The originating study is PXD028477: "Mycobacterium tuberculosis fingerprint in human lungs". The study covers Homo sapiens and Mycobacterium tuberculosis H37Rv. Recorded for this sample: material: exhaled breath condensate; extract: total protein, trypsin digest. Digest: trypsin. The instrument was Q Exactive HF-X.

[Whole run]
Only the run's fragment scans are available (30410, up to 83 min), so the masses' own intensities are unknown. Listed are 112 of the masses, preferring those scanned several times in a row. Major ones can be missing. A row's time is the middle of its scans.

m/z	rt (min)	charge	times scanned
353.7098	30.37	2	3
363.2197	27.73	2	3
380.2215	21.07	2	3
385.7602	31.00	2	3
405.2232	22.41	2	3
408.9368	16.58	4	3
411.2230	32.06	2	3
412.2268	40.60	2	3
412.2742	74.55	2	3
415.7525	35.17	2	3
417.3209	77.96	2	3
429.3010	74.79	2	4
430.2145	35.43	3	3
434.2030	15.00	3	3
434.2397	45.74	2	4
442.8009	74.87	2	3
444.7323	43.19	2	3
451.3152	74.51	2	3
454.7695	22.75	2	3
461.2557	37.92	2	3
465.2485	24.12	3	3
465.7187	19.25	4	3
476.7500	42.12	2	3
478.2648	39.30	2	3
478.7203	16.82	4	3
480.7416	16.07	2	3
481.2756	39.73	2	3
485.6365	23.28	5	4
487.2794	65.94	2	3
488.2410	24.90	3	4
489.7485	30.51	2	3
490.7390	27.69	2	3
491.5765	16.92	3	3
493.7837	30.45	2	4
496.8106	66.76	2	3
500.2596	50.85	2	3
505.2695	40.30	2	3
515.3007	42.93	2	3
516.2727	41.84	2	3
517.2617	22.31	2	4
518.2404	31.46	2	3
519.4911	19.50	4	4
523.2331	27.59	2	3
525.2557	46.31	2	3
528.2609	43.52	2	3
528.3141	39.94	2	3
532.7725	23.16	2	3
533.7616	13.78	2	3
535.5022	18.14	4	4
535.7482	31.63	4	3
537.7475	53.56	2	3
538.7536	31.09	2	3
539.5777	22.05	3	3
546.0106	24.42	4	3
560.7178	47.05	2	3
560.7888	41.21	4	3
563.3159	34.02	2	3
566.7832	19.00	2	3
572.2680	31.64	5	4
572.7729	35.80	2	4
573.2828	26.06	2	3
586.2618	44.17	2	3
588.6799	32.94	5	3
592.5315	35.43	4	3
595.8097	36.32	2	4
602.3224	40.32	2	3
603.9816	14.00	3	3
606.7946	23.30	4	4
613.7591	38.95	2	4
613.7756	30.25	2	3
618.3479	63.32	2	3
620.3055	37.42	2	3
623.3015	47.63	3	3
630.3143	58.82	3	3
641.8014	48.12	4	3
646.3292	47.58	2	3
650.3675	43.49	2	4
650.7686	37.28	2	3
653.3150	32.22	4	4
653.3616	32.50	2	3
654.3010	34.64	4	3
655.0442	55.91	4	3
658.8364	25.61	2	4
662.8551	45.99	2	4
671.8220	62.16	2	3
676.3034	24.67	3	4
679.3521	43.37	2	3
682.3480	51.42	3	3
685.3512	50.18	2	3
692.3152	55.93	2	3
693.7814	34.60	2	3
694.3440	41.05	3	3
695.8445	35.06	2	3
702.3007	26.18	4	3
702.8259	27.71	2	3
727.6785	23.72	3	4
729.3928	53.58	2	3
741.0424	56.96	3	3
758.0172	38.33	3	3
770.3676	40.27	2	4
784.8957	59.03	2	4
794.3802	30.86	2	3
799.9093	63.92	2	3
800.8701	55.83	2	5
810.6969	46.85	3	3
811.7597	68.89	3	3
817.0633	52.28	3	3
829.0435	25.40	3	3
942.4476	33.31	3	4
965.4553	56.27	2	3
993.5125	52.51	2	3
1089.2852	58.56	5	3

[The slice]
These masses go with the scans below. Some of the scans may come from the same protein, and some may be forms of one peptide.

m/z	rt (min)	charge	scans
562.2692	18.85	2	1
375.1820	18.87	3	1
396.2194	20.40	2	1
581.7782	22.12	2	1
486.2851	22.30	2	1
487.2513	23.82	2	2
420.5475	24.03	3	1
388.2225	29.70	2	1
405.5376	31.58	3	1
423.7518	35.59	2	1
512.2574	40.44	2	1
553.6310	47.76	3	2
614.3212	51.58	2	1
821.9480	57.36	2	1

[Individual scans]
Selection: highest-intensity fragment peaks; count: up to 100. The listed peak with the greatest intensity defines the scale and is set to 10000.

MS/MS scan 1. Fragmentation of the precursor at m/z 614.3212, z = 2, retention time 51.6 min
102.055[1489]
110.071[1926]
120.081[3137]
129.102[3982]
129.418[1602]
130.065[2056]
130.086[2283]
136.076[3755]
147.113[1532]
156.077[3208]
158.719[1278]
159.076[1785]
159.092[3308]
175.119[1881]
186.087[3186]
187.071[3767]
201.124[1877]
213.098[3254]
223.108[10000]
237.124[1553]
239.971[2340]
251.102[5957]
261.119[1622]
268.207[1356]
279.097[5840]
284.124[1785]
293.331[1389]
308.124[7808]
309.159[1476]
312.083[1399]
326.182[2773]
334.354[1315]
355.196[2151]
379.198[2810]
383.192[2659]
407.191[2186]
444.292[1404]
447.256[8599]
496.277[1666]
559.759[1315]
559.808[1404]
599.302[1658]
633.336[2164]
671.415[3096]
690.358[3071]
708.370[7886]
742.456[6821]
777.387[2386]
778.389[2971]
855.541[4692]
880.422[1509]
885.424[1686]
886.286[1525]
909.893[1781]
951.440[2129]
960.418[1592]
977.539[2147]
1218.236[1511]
Candidates:
- SYGVIPDAVIGH, 99%
Ion assignments:
110.07 imm H
136.08 imm Y
156.08 y1
213.10 y2
223.11 a2
251.10 b2
284.12 PDA internal
308.12 b3
326.18 y3
379.20 a4
383.19 PDAV internal
407.19 b4
496.28 PDAVI internal
690.36 y7-H2O
708.37 y7
977.54 y10

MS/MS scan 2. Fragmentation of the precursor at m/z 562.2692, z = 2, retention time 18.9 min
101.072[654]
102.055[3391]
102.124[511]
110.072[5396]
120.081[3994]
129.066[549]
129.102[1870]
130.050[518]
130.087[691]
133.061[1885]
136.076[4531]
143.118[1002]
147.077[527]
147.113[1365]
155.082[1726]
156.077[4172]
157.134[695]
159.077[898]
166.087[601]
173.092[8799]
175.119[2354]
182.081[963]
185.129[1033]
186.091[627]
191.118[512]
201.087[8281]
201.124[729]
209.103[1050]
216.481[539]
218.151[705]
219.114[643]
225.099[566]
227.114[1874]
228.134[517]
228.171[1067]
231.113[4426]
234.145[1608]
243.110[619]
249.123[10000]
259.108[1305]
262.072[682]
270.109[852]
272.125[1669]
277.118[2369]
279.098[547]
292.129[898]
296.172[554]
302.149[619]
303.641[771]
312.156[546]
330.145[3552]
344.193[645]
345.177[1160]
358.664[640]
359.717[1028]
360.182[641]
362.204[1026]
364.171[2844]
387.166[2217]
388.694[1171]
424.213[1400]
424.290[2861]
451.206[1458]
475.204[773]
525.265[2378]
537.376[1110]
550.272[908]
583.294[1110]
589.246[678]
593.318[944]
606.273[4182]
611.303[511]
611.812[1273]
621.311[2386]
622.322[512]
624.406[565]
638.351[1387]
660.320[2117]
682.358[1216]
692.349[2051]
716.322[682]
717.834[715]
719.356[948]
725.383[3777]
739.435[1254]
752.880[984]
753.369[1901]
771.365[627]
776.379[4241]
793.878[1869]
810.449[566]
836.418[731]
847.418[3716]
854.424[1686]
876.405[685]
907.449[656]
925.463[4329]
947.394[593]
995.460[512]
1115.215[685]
Candidates:
- EFAGLNQHAH, 99%
Ion assignments:
101.07 imm Q
102.06 a1
110.07 imm H
120.08 imm F
156.08 y1
209.10 y2-H2O
227.11 y2
249.12 a2
259.11 b2-H2O
277.12 b2
303.64 y5^2
330.15 b3-H2O
360.18 y6^2
364.17 y3
387.17 b4-H2O
388.69 y7^2
424.21 y8^2
451.21 NQHA internal
475.20 y4-NH3
589.25 y5-NH3
606.27 y5
719.36 y6
776.38 y7
847.42 y8

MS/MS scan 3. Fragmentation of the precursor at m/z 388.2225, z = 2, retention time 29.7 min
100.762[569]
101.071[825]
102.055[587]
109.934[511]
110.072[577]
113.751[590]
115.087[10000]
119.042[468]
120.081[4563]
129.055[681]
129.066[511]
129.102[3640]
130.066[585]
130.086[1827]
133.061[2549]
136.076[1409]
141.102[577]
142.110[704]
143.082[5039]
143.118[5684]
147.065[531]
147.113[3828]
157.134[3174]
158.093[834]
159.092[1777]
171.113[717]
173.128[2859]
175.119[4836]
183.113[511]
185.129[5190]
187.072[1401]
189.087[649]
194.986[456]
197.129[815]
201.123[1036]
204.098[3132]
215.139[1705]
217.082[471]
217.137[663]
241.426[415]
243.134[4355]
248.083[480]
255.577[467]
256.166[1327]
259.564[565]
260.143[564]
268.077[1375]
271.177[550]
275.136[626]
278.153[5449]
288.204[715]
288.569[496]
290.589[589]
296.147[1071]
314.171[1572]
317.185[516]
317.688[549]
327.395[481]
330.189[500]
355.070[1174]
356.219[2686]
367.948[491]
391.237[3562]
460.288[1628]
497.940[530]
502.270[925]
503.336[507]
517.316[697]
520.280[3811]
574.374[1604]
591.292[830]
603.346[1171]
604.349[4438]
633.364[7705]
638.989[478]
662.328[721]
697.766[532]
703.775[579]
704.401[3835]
Candidates:
- AALEIMK, 95%
Ion assignments:
102.06 imm E
115.09 a2
129.10 y1-H2O
130.09 y1-NH3
143.08 b2
147.11 y1
256.17 b3
260.14 y2-H2O
278.15 y2
314.17 ALE internal
317.19 y5^2
356.22 LEI internal
391.24 y3
502.27 y4-H2O
520.28 y4
633.36 y5
704.40 y6

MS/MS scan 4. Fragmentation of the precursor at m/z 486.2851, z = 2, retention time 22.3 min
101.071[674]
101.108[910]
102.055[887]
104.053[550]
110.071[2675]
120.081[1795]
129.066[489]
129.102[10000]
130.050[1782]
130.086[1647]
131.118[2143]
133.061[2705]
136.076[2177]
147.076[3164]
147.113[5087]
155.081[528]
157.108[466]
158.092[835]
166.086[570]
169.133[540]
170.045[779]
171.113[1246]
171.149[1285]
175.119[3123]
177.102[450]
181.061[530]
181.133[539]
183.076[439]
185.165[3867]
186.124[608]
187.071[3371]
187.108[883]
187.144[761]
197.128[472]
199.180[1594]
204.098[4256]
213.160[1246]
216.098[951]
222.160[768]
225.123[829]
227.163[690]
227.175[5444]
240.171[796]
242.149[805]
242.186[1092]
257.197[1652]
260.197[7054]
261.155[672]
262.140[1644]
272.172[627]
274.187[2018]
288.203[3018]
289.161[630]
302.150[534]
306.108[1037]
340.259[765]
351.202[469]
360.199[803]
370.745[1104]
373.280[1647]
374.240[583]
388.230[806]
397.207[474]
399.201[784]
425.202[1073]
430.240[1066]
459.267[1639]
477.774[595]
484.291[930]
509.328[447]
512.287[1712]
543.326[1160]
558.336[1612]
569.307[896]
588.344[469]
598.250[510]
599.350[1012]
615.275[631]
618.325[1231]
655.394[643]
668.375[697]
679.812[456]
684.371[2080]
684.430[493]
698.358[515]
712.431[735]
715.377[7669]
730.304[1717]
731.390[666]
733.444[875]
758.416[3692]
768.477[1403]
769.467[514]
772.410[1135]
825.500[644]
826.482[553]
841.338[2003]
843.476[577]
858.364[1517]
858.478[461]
Candidates:
- KKPPFGIGQ, 99%
Ion assignments:
101.07 imm Q
101.11 a1
120.08 imm F
129.07 y1-H2O
130.05 y1-NH3
147.08 y1
187.07 y2-NH3
204.10 y2
240.17 b2-NH3
257.20 b2
302.15 PFG internal
399.20 PPFG internal
477.77 precursor-NH3^2
512.29 PPFGI internal
569.31 PPFGIG internal
618.33 y6
655.39 b6
698.36 y7-NH3
715.38 y7
768.48 b7
825.50 b8
843.48 y8

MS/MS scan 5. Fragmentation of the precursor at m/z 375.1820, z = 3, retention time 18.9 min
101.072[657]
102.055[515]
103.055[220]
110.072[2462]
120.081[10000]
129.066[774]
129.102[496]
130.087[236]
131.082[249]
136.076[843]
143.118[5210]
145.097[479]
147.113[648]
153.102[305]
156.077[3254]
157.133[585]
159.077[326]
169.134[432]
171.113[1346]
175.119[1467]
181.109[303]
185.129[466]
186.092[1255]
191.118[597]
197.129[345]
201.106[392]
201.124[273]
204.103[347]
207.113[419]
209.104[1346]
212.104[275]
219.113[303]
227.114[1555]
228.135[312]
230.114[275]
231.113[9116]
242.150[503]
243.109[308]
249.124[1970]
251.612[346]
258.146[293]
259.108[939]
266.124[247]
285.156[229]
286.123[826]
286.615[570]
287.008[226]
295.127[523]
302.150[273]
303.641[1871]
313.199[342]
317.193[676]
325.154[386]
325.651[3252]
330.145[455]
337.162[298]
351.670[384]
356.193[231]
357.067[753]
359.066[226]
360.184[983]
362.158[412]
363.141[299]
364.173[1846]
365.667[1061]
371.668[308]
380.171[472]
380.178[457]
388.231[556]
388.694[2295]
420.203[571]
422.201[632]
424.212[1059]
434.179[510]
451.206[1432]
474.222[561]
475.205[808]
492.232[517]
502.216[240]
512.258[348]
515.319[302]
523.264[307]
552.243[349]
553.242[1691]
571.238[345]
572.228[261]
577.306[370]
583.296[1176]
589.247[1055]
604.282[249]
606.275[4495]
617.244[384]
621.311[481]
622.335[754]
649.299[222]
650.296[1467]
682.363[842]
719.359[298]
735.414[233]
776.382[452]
The same neutral mass as scan 2, in a different charge state and at about the same time. The peaks in common include that scan's y3, y5, y5^2, y6, y6^2, y7, y7^2 and y8^2.
Candidates:
- EFAGLNQHAH, 99%
Ion assignments:
101.07 imm Q
102.06 a1
110.07 imm H
120.08 imm F
129.07 AG internal
143.12 GL-CO internal
156.08 y1
171.11 GL internal
191.12 FA-CO internal
209.10 y2-H2O
219.11 FA internal
227.11 y2
228.14 LN internal
242.15 AGL internal
243.11 NQ internal
249.12 a2
259.11 b2-H2O
266.12 QH internal
285.16 GLN internal
295.13 y5-NH3^2
303.64 y5^2
330.15 b3-H2O
337.16 QHA internal
351.67 y6-NH3^2
356.19 LNQ internal
360.18 y6^2
364.17 y3
380.17 NQH internal
380.18 y7-NH3^2
388.69 y7^2
424.21 y8^2
451.21 NQHA internal
474.22 y4-H2O
475.21 y4-NH3
492.23 y4
589.25 y5-NH3
606.28 y5
719.36 y6
776.38 y7

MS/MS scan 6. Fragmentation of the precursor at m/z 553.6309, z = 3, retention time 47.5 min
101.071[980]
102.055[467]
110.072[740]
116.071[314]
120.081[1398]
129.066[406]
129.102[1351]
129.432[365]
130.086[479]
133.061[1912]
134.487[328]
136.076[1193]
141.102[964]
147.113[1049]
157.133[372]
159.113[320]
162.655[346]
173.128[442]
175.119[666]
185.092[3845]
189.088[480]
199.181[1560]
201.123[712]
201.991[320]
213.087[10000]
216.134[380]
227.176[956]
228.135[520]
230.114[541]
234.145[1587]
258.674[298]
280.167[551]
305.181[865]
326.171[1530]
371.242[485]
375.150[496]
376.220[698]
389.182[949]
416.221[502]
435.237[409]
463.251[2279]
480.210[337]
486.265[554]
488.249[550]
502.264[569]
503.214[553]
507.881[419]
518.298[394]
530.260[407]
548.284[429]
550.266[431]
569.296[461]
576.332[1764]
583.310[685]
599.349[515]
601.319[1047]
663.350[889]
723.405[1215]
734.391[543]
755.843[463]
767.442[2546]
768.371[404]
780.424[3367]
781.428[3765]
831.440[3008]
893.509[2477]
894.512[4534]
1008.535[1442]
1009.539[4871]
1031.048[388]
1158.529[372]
Candidates:
- ILTSGEVQPAIDM[Oxidation]LR, 90%
Ion assignments:
101.07 imm Q
102.06 imm E
175.12 y1
199.18 a2
227.18 b2
371.24 y3-CH4SO
416.22 y7^2
435.24 y3
486.27 y4-CH4SO
550.27 y4
583.31 b6-H2O
599.35 y5-CH4SO
601.32 b6
663.35 y5
734.39 y6
767.44 y7-CH4SO
831.44 y7

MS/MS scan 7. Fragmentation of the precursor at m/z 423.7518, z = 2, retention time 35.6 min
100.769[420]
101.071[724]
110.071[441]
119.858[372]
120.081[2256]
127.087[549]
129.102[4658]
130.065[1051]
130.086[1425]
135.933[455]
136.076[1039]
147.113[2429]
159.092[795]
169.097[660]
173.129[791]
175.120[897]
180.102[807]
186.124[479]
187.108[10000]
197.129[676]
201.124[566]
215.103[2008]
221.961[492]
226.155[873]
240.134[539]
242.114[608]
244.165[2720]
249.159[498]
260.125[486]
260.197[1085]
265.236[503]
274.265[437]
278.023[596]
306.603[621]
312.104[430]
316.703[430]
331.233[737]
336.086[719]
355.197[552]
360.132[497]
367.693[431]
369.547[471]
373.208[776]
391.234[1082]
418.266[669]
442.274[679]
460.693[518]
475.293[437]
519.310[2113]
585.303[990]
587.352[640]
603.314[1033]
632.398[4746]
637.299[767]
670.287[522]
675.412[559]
Candidates:
- DVITSALK, 99%
Ion assignments:
129.10 y1-H2O
130.09 y1-NH3
147.11 y1
187.11 a2
201.12 y4-NH3^2
215.10 b2
242.11 TSA-H2O internal
260.13 TSA internal
260.20 y2
316.70 y6^2
331.23 y3
373.21 ITSA internal
418.27 y4
519.31 y5
632.40 y6

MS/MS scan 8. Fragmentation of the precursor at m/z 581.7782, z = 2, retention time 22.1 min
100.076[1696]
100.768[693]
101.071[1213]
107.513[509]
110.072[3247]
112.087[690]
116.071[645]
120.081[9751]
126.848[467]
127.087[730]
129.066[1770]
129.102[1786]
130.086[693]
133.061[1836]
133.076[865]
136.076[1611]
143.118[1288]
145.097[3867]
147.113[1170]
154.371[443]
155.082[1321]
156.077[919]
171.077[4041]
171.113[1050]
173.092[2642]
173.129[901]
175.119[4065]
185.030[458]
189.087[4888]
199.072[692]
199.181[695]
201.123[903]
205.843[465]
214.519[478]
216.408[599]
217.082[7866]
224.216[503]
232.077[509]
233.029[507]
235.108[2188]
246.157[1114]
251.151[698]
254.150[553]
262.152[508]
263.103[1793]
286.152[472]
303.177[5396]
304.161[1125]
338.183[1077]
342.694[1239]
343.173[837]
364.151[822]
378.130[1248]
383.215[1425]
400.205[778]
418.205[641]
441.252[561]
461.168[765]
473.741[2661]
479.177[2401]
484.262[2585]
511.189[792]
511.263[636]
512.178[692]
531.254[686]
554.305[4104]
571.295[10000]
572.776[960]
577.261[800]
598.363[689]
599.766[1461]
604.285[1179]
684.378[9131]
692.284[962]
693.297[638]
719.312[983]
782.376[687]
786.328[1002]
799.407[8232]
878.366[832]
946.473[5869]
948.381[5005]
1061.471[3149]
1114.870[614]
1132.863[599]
Candidates:
- TDFDLSTHAR, 99%
Ion assignments:
110.07 imm H
112.09 imm R-NH3
120.08 imm F
173.13 LS-CO internal
175.12 y1
189.09 a2
199.07 b2-H2O
201.12 LS internal
217.08 b2
235.11 DF-CO internal
246.16 y2
263.10 DF internal
286.15 y5^2
342.69 y6^2
364.15 b3
378.13 DFD internal
383.22 y3
400.21 y7^2
461.17 b4-H2O
473.74 y8^2
479.18 b4
484.26 y4
531.25 y9^2
571.30 y5
572.78 precursor-H2O^2
684.38 y6
782.38 y7-NH3
799.41 y7
946.47 y8

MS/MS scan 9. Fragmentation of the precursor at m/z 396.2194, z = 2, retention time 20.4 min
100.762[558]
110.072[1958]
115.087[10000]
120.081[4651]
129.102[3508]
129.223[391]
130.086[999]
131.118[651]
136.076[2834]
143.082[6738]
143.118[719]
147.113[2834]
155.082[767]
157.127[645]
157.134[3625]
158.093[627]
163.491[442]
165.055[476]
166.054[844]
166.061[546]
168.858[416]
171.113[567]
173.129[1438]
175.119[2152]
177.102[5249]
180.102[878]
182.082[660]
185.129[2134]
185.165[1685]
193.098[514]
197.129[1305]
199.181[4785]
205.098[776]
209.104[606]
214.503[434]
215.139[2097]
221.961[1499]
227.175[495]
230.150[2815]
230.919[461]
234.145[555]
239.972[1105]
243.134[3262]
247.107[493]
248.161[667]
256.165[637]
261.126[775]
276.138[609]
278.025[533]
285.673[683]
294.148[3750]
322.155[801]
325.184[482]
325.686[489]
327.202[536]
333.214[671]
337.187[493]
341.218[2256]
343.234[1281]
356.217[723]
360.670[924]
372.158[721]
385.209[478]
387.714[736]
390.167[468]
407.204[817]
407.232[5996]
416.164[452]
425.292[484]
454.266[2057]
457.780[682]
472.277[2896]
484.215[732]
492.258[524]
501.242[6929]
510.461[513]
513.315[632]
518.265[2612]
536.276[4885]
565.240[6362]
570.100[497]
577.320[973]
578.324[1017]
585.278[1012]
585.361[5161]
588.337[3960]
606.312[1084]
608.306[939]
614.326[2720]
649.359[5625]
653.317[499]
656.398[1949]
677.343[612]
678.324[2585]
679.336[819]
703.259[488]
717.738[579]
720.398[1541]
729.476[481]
Relative to scan 3, the neutral mass is about 15.99 Da heavier. The peaks in common include that scan's b2, b3 and y1. Shifted by that mass, divided by the ion's charge: scan 3's y2 to 294.15, y3 to 407.23, y4 to 536.28, y5 to 649.36, y5^2 to 325.18.
Candidates:
- AALEIM[Oxidation]K, 95%
Ion assignments:
115.09 a2
129.10 y1-H2O
130.09 y1-NH3
143.08 b2
147.11 y1
230.15 y2-CH4SO
256.17 b3
276.14 y2-H2O
294.15 y2
325.18 y5^2
343.23 y3-CH4SO
356.22 LEI internal
372.16 EIM[Oxidation]-H2O internal
385.21 b4
390.17 EIM[Oxidation] internal
407.23 y3
472.28 y4-CH4SO
518.27 y4-H2O
536.28 y4
585.36 y5-CH4SO
649.36 y5
656.40 y6-CH4SO
720.40 y6

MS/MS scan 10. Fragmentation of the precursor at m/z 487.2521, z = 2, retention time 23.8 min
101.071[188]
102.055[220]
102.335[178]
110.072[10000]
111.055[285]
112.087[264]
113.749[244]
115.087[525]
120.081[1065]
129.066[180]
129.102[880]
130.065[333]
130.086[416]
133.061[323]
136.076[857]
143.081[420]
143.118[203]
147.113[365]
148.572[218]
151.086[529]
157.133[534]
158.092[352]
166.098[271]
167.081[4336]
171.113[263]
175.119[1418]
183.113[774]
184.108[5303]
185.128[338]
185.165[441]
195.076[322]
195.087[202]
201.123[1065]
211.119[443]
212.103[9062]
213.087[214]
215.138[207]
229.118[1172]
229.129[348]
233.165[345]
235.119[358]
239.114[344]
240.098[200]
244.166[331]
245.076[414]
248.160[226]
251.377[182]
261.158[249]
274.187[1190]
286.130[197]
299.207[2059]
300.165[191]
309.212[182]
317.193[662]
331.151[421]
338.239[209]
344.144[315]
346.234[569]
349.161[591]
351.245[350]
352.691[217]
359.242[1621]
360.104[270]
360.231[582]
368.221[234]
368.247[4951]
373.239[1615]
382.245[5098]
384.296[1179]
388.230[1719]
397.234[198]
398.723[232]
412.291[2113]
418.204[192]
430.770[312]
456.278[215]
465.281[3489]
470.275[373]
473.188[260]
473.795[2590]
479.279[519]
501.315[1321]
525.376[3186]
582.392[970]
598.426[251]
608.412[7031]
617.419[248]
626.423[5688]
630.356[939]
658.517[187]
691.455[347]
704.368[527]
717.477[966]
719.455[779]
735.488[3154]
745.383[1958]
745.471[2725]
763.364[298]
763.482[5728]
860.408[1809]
Candidates:
- LDDELAAAR, 90%
Ion assignments:
102.06 imm E
112.09 imm R-NH3
158.09 y1-NH3
175.12 y1
201.12 a2
229.12 b2
229.13 y2-NH3
300.17 y3-NH3
317.19 y3
344.14 b3
388.23 y4
473.19 b4
501.32 y5
630.36 y6
745.38 y7
860.41 y8

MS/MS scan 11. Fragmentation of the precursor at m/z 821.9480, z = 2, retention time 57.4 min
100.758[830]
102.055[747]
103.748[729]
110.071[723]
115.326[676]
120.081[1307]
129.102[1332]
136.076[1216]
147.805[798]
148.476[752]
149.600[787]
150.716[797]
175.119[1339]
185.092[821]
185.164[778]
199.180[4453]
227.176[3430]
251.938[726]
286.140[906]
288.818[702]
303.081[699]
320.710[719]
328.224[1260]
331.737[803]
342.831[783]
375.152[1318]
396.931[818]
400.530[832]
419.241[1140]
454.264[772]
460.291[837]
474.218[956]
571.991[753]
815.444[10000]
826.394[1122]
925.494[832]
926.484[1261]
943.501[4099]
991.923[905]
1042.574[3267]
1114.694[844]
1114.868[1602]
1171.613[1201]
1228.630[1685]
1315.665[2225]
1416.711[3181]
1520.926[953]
Against scan 6, the neutral mass is about 15.99 Da lighter. Recurring here: that scan's b2 and y1. Shifted by that mass: that scan's y3 to 419.24, y7 to 815.44.
Candidates:
- ILTSGEVQPAIDMLR, 99%
Ion assignments:
102.06 imm E
175.12 y1
199.18 a2
227.18 b2
286.14 GEV internal
328.22 b3
375.15 TSGE internal
419.24 y3
454.26 b5-H2O
815.44 y7
925.49 b9
926.48 y8-NH3
943.50 y8
1042.57 y9
1171.61 y10
1228.63 y11
1315.67 y12
1416.71 y13

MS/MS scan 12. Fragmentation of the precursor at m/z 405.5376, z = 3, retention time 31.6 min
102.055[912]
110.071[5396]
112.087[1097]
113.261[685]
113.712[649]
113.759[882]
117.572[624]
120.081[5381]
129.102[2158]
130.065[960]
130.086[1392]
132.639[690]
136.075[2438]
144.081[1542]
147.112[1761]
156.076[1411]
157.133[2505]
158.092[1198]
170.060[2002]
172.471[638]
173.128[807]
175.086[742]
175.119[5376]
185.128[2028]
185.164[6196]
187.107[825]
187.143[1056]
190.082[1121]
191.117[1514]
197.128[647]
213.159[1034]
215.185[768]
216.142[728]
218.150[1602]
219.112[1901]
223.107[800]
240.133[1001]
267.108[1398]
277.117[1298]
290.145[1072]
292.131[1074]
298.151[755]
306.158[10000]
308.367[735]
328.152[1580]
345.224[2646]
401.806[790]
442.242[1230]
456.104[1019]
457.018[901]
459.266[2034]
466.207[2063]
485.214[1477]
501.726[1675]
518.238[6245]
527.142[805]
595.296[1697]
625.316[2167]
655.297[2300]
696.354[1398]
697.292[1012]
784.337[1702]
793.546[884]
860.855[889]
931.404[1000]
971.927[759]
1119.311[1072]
Candidates:
- VLAFEHPDMR, 99%
Ion assignments:
102.06 imm E
110.07 imm H
112.09 imm R-NH3
120.08 imm F
157.13 LA-CO internal
158.09 y1-NH3
175.12 y1
185.13 LA internal
185.16 a2
191.12 AF-CO internal
213.16 b2
219.11 AF internal
267.11 EH internal
277.12 FE internal
306.16 y2
328.15 y5^2
466.21 y7^2
485.21 AFEH internal
501.73 y8^2
518.24 y4
655.30 y5
784.34 y6
931.40 y7

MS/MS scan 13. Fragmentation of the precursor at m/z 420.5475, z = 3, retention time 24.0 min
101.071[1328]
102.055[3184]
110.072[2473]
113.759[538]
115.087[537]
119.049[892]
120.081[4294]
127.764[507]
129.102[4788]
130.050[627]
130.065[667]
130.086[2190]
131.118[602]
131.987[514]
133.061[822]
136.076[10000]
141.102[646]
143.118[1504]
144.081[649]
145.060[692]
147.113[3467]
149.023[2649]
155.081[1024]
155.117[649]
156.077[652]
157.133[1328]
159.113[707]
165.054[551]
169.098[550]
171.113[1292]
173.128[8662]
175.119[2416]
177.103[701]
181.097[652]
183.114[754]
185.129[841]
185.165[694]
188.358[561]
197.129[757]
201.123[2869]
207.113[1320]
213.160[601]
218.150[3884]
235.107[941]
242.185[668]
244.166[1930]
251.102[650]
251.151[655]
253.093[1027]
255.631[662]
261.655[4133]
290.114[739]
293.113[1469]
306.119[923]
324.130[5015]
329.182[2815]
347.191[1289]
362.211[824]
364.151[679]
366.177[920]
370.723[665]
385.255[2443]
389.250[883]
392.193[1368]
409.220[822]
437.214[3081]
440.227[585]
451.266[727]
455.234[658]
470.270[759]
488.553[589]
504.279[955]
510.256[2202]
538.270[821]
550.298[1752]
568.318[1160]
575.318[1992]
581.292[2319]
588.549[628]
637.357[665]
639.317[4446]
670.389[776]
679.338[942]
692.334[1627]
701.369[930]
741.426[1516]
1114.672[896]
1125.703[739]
Candidates:
- ADHLIEAYEAK, 99%
Ion assignments:
102.06 imm E
110.07 imm H
129.10 y1-H2O
130.09 y1-NH3
136.08 imm Y
147.11 y1
201.12 y2-NH3
218.15 y2
255.63 y4^2
306.12 b3-H2O
324.13 b3
329.18 y3-H2O
347.19 y3
364.15 EAY internal
366.18 DHL internal
409.22 a4
437.21 b4
510.26 y4
550.30 b5
581.29 y5
679.34 b6

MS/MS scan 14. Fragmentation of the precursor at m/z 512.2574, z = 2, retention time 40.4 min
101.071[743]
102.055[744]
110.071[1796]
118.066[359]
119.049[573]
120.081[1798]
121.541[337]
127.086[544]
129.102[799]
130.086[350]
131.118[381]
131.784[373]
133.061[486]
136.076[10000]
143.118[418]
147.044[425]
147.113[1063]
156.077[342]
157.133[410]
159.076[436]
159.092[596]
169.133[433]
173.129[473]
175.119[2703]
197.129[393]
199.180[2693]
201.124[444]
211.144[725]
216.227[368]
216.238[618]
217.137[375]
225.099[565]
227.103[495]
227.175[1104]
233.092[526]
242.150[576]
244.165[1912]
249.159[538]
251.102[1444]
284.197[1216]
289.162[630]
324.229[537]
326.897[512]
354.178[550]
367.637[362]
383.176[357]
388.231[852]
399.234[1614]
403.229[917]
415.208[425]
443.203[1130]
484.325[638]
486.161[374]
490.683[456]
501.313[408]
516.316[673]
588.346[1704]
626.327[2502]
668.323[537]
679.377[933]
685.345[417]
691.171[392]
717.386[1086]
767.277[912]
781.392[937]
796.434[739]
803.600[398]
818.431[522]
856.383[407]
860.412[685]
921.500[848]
Candidates: not identified

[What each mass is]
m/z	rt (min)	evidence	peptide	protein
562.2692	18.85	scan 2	EFAGLNQHAH	echA3
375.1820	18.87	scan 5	EFAGLNQHAH	echA3
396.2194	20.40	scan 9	AALEIM[Oxidation]K	echA3 (or a close relative)
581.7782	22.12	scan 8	TDFDLSTHAR	glyQS
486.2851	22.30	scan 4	KKPPFGIGQ	glyQS
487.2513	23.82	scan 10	LDDELAAAR	ppsD
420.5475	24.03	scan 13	ADHLIEAYEAK	glyQS
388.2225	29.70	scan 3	AALEIMK	echA3 (or a close relative)
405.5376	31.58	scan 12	VLAFEHPDMR	ppsD
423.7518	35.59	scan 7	DVITSALK	ppsD
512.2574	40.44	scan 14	not assigned	-
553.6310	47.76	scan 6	ILTSGEVQPAIDM[Oxidation]LR	echA3
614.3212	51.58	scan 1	SYGVIPDAVIGH	ppsD
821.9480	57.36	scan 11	ILTSGEVQPAIDMLR	echA3

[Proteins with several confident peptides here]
- Scans 1, 7, 10 and 12: 4 peptides of Phenolphthiocerol/phthiocerol polyketide synthase subunit D (ppsD, P9WQE3). These scans cover residues 320-327, 642-653, 1306-1314 and 1367-1376 of its 1827 residues.
- Scans 2, 3, 5, 6, 9 and 11: 3 peptides of Probable enoyl-CoA hydratase EchA3 (Enoyl hydrase) (Unsaturated acyl-CoA hydratase) (Crotonase) (echA3, I6Y8B5). These scans cover residues 66-80, 140-146 and 194-203 of its 231 residues. 1 of the peptides could also come from a close relative.
- Scans 4, 8 and 13: 3 peptides of Glycine--tRNA ligase (glyQS, P9WFV7). These scans cover residues 103-113, 183-191 and 292-301 of its 463 residues.